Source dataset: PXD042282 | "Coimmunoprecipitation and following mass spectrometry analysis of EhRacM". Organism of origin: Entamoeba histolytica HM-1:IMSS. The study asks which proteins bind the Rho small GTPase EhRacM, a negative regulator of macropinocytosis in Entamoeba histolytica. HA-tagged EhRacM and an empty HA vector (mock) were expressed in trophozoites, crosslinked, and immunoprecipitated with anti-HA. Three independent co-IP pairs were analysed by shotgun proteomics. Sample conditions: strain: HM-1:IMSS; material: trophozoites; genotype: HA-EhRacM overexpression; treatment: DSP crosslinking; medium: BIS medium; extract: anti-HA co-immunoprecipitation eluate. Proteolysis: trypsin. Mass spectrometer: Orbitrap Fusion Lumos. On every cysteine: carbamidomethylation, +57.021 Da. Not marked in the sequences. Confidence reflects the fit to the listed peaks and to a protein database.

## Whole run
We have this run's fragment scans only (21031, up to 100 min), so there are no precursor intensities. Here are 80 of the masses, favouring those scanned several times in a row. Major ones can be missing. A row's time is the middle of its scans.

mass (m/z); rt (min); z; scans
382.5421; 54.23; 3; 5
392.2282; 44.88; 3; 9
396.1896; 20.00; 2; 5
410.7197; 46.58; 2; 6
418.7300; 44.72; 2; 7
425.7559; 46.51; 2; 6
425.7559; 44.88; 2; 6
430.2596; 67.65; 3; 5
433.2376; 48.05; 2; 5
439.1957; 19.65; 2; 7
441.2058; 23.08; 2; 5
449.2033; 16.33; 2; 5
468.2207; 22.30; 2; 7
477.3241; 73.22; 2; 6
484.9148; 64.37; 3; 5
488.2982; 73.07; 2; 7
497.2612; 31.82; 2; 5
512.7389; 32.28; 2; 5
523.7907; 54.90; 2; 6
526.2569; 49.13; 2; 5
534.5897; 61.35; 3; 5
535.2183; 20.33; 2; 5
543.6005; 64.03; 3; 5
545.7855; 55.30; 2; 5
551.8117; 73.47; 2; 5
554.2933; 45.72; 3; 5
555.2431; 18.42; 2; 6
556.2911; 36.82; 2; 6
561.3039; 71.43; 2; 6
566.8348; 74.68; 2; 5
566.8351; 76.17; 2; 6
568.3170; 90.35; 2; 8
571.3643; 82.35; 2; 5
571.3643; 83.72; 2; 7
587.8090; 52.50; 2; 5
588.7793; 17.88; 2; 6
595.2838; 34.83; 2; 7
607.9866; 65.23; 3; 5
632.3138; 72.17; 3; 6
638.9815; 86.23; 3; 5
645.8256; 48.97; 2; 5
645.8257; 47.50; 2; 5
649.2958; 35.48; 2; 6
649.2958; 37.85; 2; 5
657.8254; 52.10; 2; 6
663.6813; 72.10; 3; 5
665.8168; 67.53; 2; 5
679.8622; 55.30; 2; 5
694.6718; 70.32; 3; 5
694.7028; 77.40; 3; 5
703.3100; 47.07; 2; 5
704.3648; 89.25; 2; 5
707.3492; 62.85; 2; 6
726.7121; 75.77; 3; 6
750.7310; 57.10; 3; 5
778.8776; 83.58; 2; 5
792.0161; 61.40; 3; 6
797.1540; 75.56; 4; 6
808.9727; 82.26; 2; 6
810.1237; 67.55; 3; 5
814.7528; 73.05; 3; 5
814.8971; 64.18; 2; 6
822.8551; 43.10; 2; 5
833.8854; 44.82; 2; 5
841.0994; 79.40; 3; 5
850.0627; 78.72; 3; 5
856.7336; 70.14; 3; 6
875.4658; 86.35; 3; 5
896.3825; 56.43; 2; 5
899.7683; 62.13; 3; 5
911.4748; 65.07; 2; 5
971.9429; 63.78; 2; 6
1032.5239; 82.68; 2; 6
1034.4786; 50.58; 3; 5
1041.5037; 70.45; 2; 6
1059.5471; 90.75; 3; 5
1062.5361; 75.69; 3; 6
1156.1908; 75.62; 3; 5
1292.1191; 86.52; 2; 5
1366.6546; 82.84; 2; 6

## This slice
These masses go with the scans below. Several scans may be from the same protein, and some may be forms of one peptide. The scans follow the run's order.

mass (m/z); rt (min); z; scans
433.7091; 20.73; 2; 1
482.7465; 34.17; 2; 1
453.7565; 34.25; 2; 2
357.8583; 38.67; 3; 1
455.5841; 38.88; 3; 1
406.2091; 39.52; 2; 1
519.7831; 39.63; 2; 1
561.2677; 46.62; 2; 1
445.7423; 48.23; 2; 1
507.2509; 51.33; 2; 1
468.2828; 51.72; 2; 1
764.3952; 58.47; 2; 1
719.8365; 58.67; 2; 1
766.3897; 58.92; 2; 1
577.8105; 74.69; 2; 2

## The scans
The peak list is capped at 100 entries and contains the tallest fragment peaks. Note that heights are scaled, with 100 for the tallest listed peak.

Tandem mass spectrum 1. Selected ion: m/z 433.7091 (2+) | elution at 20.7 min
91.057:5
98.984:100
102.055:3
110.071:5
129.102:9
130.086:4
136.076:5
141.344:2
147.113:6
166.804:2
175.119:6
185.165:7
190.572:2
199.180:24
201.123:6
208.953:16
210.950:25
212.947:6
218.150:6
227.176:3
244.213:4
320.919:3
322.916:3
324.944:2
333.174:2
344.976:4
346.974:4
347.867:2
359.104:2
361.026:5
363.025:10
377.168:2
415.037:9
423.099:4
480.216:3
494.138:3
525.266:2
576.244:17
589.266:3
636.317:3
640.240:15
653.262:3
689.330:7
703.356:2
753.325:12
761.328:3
ID: IICM[Oxidation]DAK
Probability correct: 99%
Also possible: none close
From: WD domain containing protein (EHI_118780, C4LYM6)
Assignments:
129.102 → y1-H2O
130.086 → y1-NH3
147.113 → y1
199.180 → a2
201.123 → y2-NH3
218.150 → y2
227.176 → b2
333.174 → y3
377.168 → y6^2
423.099 → internal CM[Oxidation]D
480.216 → y4
494.138 → internal CM[Oxidation]DA
576.244 → y5-CH4SO
640.240 → y5
689.330 → y6-CH4SO
753.325 → y6

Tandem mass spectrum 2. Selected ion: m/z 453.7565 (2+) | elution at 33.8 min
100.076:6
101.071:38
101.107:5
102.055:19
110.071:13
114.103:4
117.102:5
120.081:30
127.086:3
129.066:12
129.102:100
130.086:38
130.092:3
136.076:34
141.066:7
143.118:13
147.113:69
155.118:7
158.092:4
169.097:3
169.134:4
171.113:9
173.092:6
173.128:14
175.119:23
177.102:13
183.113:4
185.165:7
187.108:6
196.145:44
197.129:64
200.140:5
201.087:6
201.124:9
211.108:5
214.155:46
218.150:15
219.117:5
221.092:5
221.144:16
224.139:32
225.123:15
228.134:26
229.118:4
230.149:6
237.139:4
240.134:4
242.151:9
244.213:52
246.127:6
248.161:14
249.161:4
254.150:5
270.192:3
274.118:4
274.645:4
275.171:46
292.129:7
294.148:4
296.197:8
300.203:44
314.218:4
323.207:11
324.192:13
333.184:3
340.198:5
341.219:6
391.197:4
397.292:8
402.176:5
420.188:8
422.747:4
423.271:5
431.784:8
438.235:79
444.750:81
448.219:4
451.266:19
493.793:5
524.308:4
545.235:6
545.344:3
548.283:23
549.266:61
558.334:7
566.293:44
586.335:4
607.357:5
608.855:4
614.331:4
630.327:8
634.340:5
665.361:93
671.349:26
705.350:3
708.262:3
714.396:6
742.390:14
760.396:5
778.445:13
ID: QLVQYGAK
Probability correct: 99%
Also possible: none close
From: Beta-hexosaminidase subunit beta (HEXB, Q86M34)
Assignments:
101.071 → a1
101.107 → immonium K
129.066 → internal GA
129.102 → y1-H2O
130.086 → y1-NH3
136.076 → immonium Y
147.113 → y1
200.140 → y2-H2O
201.124 → y2-NH3
211.108 → y4-NH3^2
214.155 → a2
218.150 → y2
221.092 → internal YG
224.139 → b2-H2O
225.123 → b2-NH3
228.134 → internal VQ
242.151 → b2
275.171 → y3
292.129 → internal QY
323.207 → b3-H2O
324.192 → b3-NH3
333.184 → y6^2
341.219 → b3
391.197 → internal VQY
420.188 → internal QYGA
438.235 → y4
444.750 → p-H2O^2
448.219 → internal VQYG
451.266 → b4-H2O
549.266 → y5-NH3
566.293 → y5
614.331 → b5-H2O
665.361 → y6
671.349 → b6-H2O
742.390 → b7-H2O
760.396 → b7
778.445 → y7

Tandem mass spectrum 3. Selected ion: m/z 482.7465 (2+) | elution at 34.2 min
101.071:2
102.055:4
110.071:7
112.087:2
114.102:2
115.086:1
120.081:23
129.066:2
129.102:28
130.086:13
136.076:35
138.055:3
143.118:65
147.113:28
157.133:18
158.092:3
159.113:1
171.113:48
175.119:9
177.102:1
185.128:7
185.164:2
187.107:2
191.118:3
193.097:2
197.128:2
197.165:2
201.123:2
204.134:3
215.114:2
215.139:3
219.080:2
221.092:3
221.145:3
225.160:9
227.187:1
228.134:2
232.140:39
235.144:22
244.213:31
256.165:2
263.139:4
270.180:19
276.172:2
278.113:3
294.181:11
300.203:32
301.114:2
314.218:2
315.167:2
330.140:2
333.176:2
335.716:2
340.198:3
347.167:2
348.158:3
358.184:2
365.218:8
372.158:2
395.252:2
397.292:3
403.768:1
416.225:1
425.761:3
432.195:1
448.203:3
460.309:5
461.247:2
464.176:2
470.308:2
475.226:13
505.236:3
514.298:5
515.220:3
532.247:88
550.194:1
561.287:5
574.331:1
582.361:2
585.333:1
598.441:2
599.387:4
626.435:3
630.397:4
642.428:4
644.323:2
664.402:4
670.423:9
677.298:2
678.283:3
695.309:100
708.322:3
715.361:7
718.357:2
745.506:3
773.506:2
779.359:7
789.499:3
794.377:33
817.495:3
ID: GIVYGGADGR
Probability correct: 99%
Also possible: none close
From: WD domain containing protein (EHI_118780, C4LYM6)
Assignments:
101.071 → internal GA-CO
112.087 → immonium R-NH3
129.066 → internal GA
136.076 → immonium Y
143.118 → a2
158.092 → y1-NH3
171.113 → b2
175.119 → y1
193.097 → internal YG-CO
215.114 → y2-NH3
221.092 → internal YG
232.140 → y2
235.144 → internal VY-CO
263.139 → internal VY
270.180 → b3
278.113 → internal YGG
301.114 → internal GGAD
330.140 → y3-NH3
347.167 → y3
348.158 → y7^2
475.226 → y5
515.220 → y6-NH3
532.247 → y6
677.298 → y7-H2O
678.283 → y7-NH3
695.309 → y7
794.377 → y8

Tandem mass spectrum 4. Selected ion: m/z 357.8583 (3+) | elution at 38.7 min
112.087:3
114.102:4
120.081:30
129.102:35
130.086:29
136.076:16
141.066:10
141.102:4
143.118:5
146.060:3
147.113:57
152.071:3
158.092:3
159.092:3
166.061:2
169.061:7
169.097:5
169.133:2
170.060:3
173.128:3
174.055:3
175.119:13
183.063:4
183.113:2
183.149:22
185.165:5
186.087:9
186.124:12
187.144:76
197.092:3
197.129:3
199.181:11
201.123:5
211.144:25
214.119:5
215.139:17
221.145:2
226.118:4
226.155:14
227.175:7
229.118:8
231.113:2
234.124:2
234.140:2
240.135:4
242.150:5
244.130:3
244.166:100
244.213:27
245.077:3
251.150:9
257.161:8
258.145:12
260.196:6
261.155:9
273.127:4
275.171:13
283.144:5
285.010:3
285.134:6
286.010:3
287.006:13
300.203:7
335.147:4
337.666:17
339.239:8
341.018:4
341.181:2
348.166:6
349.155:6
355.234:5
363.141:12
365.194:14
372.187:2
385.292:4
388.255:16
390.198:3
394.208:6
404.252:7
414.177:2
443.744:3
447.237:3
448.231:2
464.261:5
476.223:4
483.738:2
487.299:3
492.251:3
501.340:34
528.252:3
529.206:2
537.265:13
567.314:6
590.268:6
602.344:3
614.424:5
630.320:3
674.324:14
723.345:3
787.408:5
ID: ANVLHFENK
Probability correct: 99%
Also possible: none close
From: WD domain containing protein (EHI_118780, C4LYM6)
Assignments:
120.081 → immonium F
129.102 → y1-H2O
130.086 → y1-NH3
147.113 → y1
158.092 → a2
169.061 → b2-NH3
186.087 → b2
244.130 → y2-NH3
257.161 → a3
261.155 → y2
337.666 → y5^2
372.187 → y3-H2O
390.198 → y3
394.208 → y6^2
414.177 → internal HFE
443.744 → y7^2
464.261 → internal NVLH
492.251 → y8-NH3^2
537.265 → y4
674.324 → y5
787.408 → y6

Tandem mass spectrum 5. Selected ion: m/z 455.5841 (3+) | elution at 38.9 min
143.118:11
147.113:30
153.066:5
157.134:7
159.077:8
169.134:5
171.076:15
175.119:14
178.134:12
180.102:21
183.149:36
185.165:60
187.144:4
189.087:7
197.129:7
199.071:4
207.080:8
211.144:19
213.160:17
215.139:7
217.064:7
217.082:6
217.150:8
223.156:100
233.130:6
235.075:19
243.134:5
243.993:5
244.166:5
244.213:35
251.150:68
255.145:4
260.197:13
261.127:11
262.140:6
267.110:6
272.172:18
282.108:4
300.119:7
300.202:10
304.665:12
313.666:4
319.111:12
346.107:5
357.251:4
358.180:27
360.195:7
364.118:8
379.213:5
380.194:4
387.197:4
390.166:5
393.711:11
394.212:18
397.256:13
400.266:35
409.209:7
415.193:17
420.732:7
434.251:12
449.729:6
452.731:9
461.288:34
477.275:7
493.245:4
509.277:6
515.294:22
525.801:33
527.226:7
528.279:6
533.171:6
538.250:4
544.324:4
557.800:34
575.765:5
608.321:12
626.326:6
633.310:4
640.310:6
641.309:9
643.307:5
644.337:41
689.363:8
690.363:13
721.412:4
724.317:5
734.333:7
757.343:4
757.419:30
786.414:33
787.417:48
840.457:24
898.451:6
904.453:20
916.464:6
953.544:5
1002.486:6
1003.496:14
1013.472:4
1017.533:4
ID: HIPIM[Oxidation]IEDKPR
Probability correct: 99%
Also possible: none close
From: Beta-hexosaminidase subunit beta (HEXB, Q86M34)
Assignments:
175.119 → y1
223.156 → a2
251.150 → b2
255.145 → y2-NH3
272.172 → y2
304.665 → b5^2
313.666 → y5-H2O^2
358.180 → internal PIM[Oxidation]
379.213 → y6^2
390.166 → internal M[Oxidation]IE
400.266 → y3
420.732 → y7-CH4SO^2
434.251 → p-CH4SO^3
452.731 → y7^2
461.288 → b4
477.275 → y8-CH4SO^2
509.277 → y8^2
515.294 → y4
525.801 → y9-CH4SO^2
544.324 → b5-CH4SO
557.800 → y9^2
608.321 → b5
626.326 → y5-H2O
644.337 → y5
721.412 → b6
757.419 → y6
840.457 → y7-CH4SO
904.453 → y7
953.544 → y8-CH4SO
1017.533 → y8
Likely interfering peptide: VIM[Oxidation]SEPYEHLK, 3+, precursor 454.56. Ions: y1 147.113, b2 213.160, y2 260.197, b3 360.195, y3 397.256, y5 689.363, y6 786.414, y8 1002.486

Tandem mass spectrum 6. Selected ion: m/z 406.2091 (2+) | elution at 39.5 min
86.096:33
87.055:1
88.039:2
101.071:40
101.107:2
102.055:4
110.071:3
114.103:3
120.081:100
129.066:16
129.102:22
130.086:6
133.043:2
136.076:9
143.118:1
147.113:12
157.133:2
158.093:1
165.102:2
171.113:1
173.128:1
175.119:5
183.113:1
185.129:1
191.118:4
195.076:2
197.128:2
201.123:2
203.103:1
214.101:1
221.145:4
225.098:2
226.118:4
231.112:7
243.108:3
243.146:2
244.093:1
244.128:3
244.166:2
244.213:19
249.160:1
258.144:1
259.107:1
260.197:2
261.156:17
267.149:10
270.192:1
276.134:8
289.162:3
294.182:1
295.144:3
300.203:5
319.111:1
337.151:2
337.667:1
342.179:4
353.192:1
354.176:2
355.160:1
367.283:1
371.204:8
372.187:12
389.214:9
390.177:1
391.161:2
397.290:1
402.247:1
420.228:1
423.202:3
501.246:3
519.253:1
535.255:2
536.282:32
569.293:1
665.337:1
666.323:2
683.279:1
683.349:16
ID: GAFFQNK
Probability correct: 99%
Also possible: none close
From: Beta-hexosaminidase subunit beta (HEXB, Q86M34)
Assignments:
87.055 → immonium N
101.071 → a2
101.107 → immonium K
120.081 → immonium F
129.066 → b2
129.102 → y1-H2O
130.086 → y1-NH3
147.113 → y1
243.108 → internal QN
243.146 → y2-H2O
244.128 → y2-NH3
261.156 → y2
267.149 → internal FF-CO
276.134 → b3
295.144 → internal FF
342.179 → y5^2
371.204 → y3-H2O
372.187 → y3-NH3
389.214 → y3
390.177 → internal FQN
423.202 → b4
519.253 → y4-NH3
536.282 → y4
666.323 → y5-NH3
683.349 → y5

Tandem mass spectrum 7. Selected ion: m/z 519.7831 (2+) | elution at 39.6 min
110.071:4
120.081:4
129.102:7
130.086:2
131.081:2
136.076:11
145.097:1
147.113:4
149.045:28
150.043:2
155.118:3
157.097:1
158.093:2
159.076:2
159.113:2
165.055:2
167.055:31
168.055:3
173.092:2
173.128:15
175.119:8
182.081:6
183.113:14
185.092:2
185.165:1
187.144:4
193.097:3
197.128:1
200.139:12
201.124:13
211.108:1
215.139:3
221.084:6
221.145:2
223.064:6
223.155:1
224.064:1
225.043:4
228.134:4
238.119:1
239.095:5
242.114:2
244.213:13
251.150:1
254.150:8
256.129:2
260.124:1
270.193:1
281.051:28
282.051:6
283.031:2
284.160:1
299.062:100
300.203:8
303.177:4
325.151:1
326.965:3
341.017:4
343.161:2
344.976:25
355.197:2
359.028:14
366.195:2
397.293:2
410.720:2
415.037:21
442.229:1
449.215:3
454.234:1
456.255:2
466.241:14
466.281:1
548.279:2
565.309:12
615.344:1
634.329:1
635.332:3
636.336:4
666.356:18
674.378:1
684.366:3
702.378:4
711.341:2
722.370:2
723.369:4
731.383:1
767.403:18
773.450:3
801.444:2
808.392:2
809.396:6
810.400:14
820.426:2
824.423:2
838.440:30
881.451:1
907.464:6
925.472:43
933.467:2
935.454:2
ID: ISATTVYGAR
Probability correct: 99%
Also possible: none close
From: Beta-hexosaminidase subunit beta (HEXB, Q86M34)
Assignments:
136.076 → immonium Y
158.093 → y1-NH3
173.128 → a2
175.119 → y1
183.113 → b2-H2O
201.124 → b2
242.114 → internal SAT-H2O
254.150 → b3-H2O
260.124 → internal SAT
303.177 → y3
355.197 → b4-H2O
410.720 → y8-H2O^2
449.215 → y4-NH3
454.234 → y9-H2O^2
466.241 → y4
548.279 → y5-NH3
565.309 → y5
666.356 → y6
767.403 → y7
820.426 → y8-H2O
838.440 → y8
907.464 → y9-H2O
925.472 → y9

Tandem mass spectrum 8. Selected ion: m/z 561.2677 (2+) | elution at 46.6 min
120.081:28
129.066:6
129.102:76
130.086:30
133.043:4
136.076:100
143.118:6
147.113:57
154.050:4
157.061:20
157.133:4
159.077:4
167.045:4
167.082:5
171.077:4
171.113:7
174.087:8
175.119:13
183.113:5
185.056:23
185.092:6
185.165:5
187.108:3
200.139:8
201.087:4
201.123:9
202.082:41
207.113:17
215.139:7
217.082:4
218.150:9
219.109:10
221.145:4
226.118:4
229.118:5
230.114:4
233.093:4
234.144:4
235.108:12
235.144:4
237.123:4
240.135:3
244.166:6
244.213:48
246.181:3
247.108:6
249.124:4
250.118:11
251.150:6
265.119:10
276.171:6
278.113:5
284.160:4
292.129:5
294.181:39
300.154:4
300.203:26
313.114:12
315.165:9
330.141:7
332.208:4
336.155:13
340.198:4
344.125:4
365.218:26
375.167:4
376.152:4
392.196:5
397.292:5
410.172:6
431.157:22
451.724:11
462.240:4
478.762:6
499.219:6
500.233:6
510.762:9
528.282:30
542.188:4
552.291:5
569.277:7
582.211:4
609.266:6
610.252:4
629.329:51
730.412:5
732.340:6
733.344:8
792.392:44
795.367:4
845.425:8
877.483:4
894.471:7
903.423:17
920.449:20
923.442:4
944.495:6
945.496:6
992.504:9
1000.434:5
ID: SNQYTYAFK
Probability correct: 99%
Also possible: none close
From: WD domain containing protein (EHI_118780, C4LYM6)
Assignments:
120.081 → immonium F
129.102 → y1-H2O
130.086 → y1-NH3
136.076 → immonium Y
147.113 → y1
174.087 → a2
185.056 → b2-NH3
202.082 → b2
207.113 → internal YA-CO
235.108 → internal YA
237.123 → internal YT-CO
247.108 → internal YT-H2O
265.119 → internal YT
276.171 → y2-H2O
292.129 → internal QY
294.181 → y2
313.114 → b3-NH3
315.165 → y5^2
330.141 → b3
336.155 → internal TYA
365.218 → y3
451.724 → y7-H2O^2
499.219 → internal YTYA
528.282 → y4
629.329 → y5
792.392 → y6
903.423 → y7-NH3
920.449 → y7
Likely interfering peptide: NYSSPSVVLYGNHGGK, 3+, precursor 560.28. Ions: b2 278.113, y6 569.277, y7 732.340, y8 845.425, y9 944.495

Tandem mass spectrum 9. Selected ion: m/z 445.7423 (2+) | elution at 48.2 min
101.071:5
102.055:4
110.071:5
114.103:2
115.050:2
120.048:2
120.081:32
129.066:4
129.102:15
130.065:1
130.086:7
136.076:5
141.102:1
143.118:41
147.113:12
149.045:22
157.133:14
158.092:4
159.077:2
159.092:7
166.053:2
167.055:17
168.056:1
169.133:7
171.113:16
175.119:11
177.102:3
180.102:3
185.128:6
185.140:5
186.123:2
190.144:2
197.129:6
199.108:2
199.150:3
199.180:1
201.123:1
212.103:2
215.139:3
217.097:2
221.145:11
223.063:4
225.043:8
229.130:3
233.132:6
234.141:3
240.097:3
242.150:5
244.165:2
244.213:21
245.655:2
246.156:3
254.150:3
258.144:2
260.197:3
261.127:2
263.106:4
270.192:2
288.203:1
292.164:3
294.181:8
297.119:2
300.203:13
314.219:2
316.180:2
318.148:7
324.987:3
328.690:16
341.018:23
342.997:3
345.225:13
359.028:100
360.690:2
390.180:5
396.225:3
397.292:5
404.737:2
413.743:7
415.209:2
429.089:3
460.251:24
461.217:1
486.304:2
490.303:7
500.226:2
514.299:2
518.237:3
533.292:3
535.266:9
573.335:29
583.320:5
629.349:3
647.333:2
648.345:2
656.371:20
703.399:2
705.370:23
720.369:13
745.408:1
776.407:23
ID: GLM[Oxidation]IDVAR
Probability correct: 99%
Also possible: none close
From: Beta-hexosaminidase subunit beta (HEXB, Q86M34)
Assignments:
143.118 → a2
158.092 → y1-NH3
171.113 → b2
175.119 → y1
229.130 → y2-NH3
246.156 → y2
254.150 → b3-CH4SO
318.148 → b3
328.690 → y6-CH4SO^2
345.225 → y3
360.690 → y6^2
413.743 → p-CH4SO^2
460.251 → y4
573.335 → y5
656.371 → y6-CH4SO
720.369 → y6

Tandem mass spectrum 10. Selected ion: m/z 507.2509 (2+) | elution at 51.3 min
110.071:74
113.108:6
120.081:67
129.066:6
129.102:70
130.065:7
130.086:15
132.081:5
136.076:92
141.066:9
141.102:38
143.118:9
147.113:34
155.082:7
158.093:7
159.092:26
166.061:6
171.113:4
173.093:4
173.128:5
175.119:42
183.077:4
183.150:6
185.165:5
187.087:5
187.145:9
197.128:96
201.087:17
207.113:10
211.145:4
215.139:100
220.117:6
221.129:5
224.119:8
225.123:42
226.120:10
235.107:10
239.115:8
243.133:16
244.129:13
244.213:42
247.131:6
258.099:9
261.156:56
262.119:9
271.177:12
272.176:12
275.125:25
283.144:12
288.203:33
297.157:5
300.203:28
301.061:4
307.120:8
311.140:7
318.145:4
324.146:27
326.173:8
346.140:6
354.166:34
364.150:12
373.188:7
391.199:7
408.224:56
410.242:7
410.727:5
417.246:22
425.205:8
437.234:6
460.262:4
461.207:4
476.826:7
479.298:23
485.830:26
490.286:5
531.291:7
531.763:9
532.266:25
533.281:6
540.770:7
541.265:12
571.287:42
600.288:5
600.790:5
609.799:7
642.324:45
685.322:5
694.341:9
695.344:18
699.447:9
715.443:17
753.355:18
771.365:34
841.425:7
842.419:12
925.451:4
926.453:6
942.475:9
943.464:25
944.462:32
ID: ELEAYFNK
Probability correct: 99%
Also possible: none close
From: Beta-hexosaminidase subunit beta (HEXB, Q86M34)
Assignments:
120.081 → immonium F
129.102 → y1-H2O
130.086 → y1-NH3
136.076 → immonium Y
147.113 → y1
215.139 → a2
225.123 → b2-H2O
243.133 → b2
244.129 → y2-NH3
261.156 → y2
346.140 → internal EAY-H2O
354.166 → b3-H2O
364.150 → internal EAY
391.199 → y3-NH3
408.224 → y3
425.205 → b4-H2O
571.287 → y4
642.324 → y5
771.365 → y6

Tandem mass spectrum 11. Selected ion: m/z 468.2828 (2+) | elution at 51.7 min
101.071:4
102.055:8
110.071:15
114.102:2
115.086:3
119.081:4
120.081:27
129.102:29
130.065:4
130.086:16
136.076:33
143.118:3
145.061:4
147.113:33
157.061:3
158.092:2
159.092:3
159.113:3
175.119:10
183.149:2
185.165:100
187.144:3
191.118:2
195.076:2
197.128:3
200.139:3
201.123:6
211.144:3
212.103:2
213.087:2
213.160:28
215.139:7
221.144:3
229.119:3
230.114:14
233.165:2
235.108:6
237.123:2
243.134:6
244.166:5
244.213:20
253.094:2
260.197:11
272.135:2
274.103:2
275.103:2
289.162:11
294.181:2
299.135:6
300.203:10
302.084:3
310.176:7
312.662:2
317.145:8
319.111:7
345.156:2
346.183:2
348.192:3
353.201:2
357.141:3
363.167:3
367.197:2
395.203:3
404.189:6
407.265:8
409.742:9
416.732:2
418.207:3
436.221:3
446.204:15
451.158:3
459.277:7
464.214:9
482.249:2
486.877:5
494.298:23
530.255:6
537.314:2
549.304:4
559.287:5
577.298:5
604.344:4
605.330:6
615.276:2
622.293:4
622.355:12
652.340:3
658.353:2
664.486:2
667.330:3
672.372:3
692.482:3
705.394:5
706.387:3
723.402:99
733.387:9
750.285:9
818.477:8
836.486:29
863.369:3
ID: VLTQSFIK
Probability correct: 99%
Also possible: none close
From: Beta-hexosaminidase subunit beta (HEXB, Q86M34)
Assignments:
101.071 → immonium Q
120.081 → immonium F
129.102 → y1-H2O
130.086 → y1-NH3
147.113 → y1
185.165 → a2
187.144 → internal LT-CO
197.128 → internal LT-H2O
212.103 → internal TQ-H2O
213.160 → b2
215.139 → internal LT
230.114 → internal TQ
235.108 → internal SF
260.197 → y2
299.135 → internal TQS-H2O
317.145 → internal TQS
345.156 → internal QSF-H2O
348.192 → internal SFI
353.201 → y6-H2O^2
363.167 → internal QSF
407.265 → y3
409.742 → y7-H2O^2
459.277 → p-H2O^2
464.214 → internal TQSF
494.298 → y4
604.344 → y5-H2O
605.330 → y5-NH3
622.355 → y5
658.353 → b6-H2O
705.394 → y6-H2O
723.402 → y6
818.477 → y7-H2O
836.486 → y7

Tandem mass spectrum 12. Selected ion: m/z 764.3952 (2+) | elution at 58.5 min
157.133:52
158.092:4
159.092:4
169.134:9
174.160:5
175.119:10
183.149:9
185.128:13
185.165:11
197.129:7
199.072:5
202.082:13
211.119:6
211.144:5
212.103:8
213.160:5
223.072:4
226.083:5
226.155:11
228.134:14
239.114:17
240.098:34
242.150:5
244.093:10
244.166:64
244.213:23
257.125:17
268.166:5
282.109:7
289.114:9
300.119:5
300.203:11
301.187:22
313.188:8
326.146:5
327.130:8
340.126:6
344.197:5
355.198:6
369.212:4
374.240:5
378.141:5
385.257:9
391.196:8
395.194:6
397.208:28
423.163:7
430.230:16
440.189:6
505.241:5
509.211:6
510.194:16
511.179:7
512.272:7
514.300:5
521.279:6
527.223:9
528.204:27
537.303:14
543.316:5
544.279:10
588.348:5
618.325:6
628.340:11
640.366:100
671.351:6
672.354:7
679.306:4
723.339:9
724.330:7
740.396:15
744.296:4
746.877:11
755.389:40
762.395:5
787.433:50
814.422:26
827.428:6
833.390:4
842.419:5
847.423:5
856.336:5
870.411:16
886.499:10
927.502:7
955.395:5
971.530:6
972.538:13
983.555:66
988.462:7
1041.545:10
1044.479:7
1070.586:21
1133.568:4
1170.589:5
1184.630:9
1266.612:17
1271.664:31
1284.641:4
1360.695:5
ID: QQSNSPVFPLGEPK
Probability correct: 99%
Also possible: none close
From: WD domain containing protein (EHI_118780, C4LYM6)
Assignments:
169.134 → internal PV-CO
183.149 → internal PL-CO
197.129 → internal PV
202.082 → internal SN
211.144 → internal PL
226.155 → y2-H2O
239.114 → b2-H2O
240.098 → b2-NH3
244.166 → y2
257.125 → b2
268.166 → internal PLG
289.114 → internal SNS
326.146 → b3-H2O
327.130 → b3-NH3
344.197 → internal PVF
355.198 → y3-H2O
397.208 → internal PLGE
430.230 → y4
440.189 → b4-H2O
527.223 → b5-H2O
528.204 → b5-NH3
543.316 → y5
640.366 → y6
723.339 → b7-H2O
724.330 → b7-NH3
755.389 → p-H2O^2
787.433 → y7
870.411 → b8-H2O
886.499 → y8
983.555 → y9
1070.586 → y10
1184.630 → y11
1266.612 → b12-H2O
1271.664 → y12

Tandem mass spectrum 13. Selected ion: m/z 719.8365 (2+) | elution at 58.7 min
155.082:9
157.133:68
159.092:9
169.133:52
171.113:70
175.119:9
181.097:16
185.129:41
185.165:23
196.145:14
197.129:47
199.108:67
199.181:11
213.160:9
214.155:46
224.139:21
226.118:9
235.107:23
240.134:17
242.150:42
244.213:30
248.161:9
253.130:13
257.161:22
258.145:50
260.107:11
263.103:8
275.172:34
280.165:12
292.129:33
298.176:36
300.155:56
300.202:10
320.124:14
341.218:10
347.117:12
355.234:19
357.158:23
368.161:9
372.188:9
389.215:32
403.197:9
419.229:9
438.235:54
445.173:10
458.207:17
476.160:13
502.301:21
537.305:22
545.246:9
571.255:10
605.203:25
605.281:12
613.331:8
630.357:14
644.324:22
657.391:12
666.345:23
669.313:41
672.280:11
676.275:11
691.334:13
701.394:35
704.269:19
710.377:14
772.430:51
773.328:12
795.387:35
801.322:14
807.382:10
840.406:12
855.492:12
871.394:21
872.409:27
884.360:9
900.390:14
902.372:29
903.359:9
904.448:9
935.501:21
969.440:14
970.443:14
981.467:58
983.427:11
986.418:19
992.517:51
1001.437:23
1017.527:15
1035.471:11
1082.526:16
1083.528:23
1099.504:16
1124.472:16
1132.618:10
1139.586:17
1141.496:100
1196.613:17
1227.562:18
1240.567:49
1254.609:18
ID: TPVCWEEVYQK
Probability correct: 99%
Also possible: none close
From: Beta-hexosaminidase subunit beta (HEXB, Q86M34)
Assignments:
159.092 → immonium W
171.113 → a2
181.097 → b2-H2O
199.108 → b2
257.161 → y2-H2O
258.145 → y2-NH3
275.172 → y2
280.165 → b3-H2O
298.176 → b3
357.158 → internal PVC
438.235 → y3
445.173 → internal WEE
458.207 → b4
476.160 → internal CWE
537.305 → y4
571.255 → y8^2
605.203 → internal CWEE
666.345 → y5
669.313 → y10^2
672.280 → internal PVCWE
773.328 → b6
795.387 → y6
801.322 → internal PVCWEE
884.360 → b7-H2O
902.372 → b7
981.467 → y7
983.427 → b8-H2O
1001.437 → b8
1124.472 → y8-NH3
1141.496 → y8
1240.567 → y9
Likely interfering peptide: LADFGYAAQLNQK, 2+, precursor 719.87. Ions: b2 185.129, b3 300.155, y3 389.215, y4 502.301, y5 630.357, y6 701.394, y7 772.430, y8 935.501, y9 992.517, y10 1139.586, y11 1254.609

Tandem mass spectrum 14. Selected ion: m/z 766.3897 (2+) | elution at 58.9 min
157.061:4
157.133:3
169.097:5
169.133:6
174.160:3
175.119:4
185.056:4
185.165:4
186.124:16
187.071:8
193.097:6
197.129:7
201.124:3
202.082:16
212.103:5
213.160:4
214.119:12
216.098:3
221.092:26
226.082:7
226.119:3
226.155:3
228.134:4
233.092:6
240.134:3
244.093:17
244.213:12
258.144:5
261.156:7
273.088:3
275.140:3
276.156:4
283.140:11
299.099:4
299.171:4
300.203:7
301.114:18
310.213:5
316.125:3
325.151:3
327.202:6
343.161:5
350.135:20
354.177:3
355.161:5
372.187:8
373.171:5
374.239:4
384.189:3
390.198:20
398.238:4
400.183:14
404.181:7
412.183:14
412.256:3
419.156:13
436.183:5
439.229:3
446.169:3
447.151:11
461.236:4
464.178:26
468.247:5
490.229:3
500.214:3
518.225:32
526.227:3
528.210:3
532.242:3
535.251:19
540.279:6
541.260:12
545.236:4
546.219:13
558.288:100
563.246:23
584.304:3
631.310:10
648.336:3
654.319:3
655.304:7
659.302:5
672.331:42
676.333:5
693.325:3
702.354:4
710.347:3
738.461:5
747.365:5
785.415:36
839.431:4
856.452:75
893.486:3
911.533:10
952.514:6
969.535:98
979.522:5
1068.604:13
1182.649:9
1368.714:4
ID: YGENVLALNPANEK
Probability correct: 99%
Also possible: none close
From: Beta-hexosaminidase subunit beta (HEXB, Q86M34)
Assignments:
169.097 → internal PA
185.165 → internal VL-CO
186.124 → internal NV-CO
187.071 → internal GE
193.097 → a2
212.103 → internal NP
213.160 → internal VL
214.119 → internal NV
216.098 → internal EN-CO
221.092 → b2
226.082 → internal EN-H2O
228.134 → internal LN
244.093 → internal EN
258.144 → y2-H2O
276.156 → y2
283.140 → internal NPA
299.171 → internal ALN
301.114 → internal GEN
325.151 → internal ENV-H2O
327.202 → internal NVL
343.161 → internal ENV
350.135 → b3
372.187 → y3-H2O
373.171 → y3-NH3
390.198 → y3
398.238 → internal NVLA
400.183 → internal GENV
412.183 → internal PANE
412.256 → internal LALN
436.183 → a4
446.169 → b4-H2O
447.151 → b4-NH3
461.236 → y4
464.178 → b4
535.251 → a5
540.279 → y5-H2O
541.260 → y5-NH3
545.236 → b5-H2O
546.219 → b5-NH3
558.288 → y5
563.246 → b5
648.336 → a6
654.319 → y6-H2O
655.304 → y6-NH3
659.302 → b6-NH3
672.331 → y6
676.333 → b6
747.365 → b7
785.415 → y7
839.431 → y8-NH3
856.452 → y8
952.514 → y9-NH3
969.535 → y9
1068.604 → y10
1182.649 → y11
1368.714 → y13

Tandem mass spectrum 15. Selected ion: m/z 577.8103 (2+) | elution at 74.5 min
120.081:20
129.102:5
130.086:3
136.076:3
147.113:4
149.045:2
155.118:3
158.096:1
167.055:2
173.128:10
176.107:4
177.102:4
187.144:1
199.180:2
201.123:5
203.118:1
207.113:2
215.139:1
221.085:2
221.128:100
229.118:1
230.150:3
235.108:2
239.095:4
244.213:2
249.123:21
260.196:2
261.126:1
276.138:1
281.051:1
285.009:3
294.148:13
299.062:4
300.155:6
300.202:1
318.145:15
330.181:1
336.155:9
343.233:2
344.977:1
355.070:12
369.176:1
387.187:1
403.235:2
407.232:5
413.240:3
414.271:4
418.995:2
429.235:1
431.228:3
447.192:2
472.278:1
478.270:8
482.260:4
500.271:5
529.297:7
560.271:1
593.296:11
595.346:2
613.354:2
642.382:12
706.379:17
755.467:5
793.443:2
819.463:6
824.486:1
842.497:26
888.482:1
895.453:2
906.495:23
ID: TFSIIDALM[Oxidation]K
Probability correct: 99%
Also possible: none close
From: Beta-hexosaminidase subunit beta (HEXB, Q86M34)
Assignments:
120.081 → immonium F
129.102 → y1-H2O
130.086 → y1-NH3
147.113 → y1
173.128 → internal SI-CO
201.123 → internal SI
207.113 → internal FS-CO
221.128 → a2
229.118 → internal ID
230.150 → y2-CH4SO
235.108 → internal FS
249.123 → b2
261.126 → internal LM[Oxidation]
276.138 → y2-H2O
294.148 → y2
300.155 → internal IDA
318.145 → b3-H2O
336.155 → b3
343.233 → y3-CH4SO
407.232 → y3
413.240 → internal IIDA
414.271 → y4-CH4SO
429.235 → internal SIID
431.228 → b4-H2O
447.192 → internal DALM[Oxidation]
478.270 → y4
529.297 → y5-CH4SO
593.296 → y5
642.382 → y6-CH4SO
706.379 → y6
755.467 → y7-CH4SO
819.463 → y7
842.497 → y8-CH4SO
888.482 → y8-H2O
906.495 → y8

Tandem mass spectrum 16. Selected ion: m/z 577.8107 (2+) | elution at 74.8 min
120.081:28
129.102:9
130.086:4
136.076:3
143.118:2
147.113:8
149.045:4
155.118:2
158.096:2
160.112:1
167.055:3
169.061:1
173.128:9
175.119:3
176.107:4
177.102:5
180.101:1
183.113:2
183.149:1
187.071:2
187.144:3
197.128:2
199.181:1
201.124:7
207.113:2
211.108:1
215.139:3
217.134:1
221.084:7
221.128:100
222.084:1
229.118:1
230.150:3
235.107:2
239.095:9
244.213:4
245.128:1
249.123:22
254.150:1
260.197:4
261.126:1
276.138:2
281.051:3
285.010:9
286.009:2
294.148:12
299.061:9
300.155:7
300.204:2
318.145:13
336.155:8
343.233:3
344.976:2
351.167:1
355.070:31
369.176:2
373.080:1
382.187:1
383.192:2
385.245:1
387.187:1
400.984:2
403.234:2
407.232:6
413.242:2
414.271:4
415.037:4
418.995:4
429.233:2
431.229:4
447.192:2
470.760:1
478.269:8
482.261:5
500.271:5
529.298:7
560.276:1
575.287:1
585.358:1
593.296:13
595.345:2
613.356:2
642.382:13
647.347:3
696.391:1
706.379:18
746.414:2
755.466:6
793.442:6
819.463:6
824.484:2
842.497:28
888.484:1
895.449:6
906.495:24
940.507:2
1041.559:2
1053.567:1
The same precursor as scan 15 and at about the same time. Shared peaks include scan 15's y1, y2, y3, y4, y5, y6, y7 and y8.
ID: TFSIIDALM[Oxidation]K
Probability correct: 99%
Also possible: none close
From: Beta-hexosaminidase subunit beta (HEXB, Q86M34)
Assignments:
120.081 → immonium F
129.102 → y1-H2O
130.086 → y1-NH3
147.113 → y1
173.128 → internal SI-CO
183.113 → internal SI-H2O
201.124 → internal SI
207.113 → internal FS-CO
221.128 → a2
229.118 → internal ID
230.150 → y2-CH4SO
235.107 → internal FS
249.123 → b2
261.126 → internal LM[Oxidation]
276.138 → y2-H2O
294.148 → y2
318.145 → b3-H2O
336.155 → b3
343.233 → y3-CH4SO
407.232 → y3
413.242 → internal IIDA
414.271 → y4-CH4SO
429.233 → internal SIID
431.229 → b4-H2O
447.192 → internal DALM[Oxidation]
478.269 → y4
529.298 → y5-CH4SO
575.287 → y5-H2O
593.296 → y5
642.382 → y6-CH4SO
706.379 → y6
755.466 → y7-CH4SO
819.463 → y7
842.497 → y8-CH4SO
888.484 → y8-H2O
906.495 → y8
1053.567 → y9
Likely interfering peptide: EGISAIPFHPFNFVVTENKR, 4+, precursor 576.31. Ions: y1 175.119, b2 187.071, b3 300.155, b4 387.187, y5 647.347, y6 746.414

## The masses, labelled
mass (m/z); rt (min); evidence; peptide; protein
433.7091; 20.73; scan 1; IICM[Oxidation]DAK; WD domain containing protein (C4LYM6)
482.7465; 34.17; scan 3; GIVYGGADGR; WD domain containing protein (C4LYM6)
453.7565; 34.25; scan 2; QLVQYGAK; HEXB
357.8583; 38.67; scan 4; ANVLHFENK; WD domain containing protein (C4LYM6)
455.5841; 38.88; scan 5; HIPIM[Oxidation]IEDKPR; HEXB
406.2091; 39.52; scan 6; GAFFQNK; HEXB
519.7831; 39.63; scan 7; ISATTVYGAR; HEXB
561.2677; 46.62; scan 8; SNQYTYAFK; WD domain containing protein (C4LYM6)
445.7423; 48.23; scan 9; GLM[Oxidation]IDVAR; HEXB
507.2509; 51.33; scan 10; ELEAYFNK; HEXB
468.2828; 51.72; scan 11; VLTQSFIK; HEXB
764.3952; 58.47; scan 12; QQSNSPVFPLGEPK; WD domain containing protein (C4LYM6)
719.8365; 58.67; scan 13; TPVCWEEVYQK; HEXB
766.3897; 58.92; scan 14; YGENVLALNPANEK; HEXB
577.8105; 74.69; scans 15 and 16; TFSIIDALM[Oxidation]K; HEXB

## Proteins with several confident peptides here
- Scans 1, 3, 4, 8 and 12: 5 peptides of WD domain containing protein (EHI_118780, C4LYM6). These scans cover residues 4-17, 152-158 and 208-235 of its 341 residues.
- Scans 2, 5, 6, 7, 9, 10, 11, 13, 14, 15 and 16: 10 peptides of Beta-hexosaminidase subunit beta (HEXB, Q86M34). These scans cover residues 146-155, 176-186, 191-198, 245-267, 307-330, 376-383 and 395-405 of its 565 residues.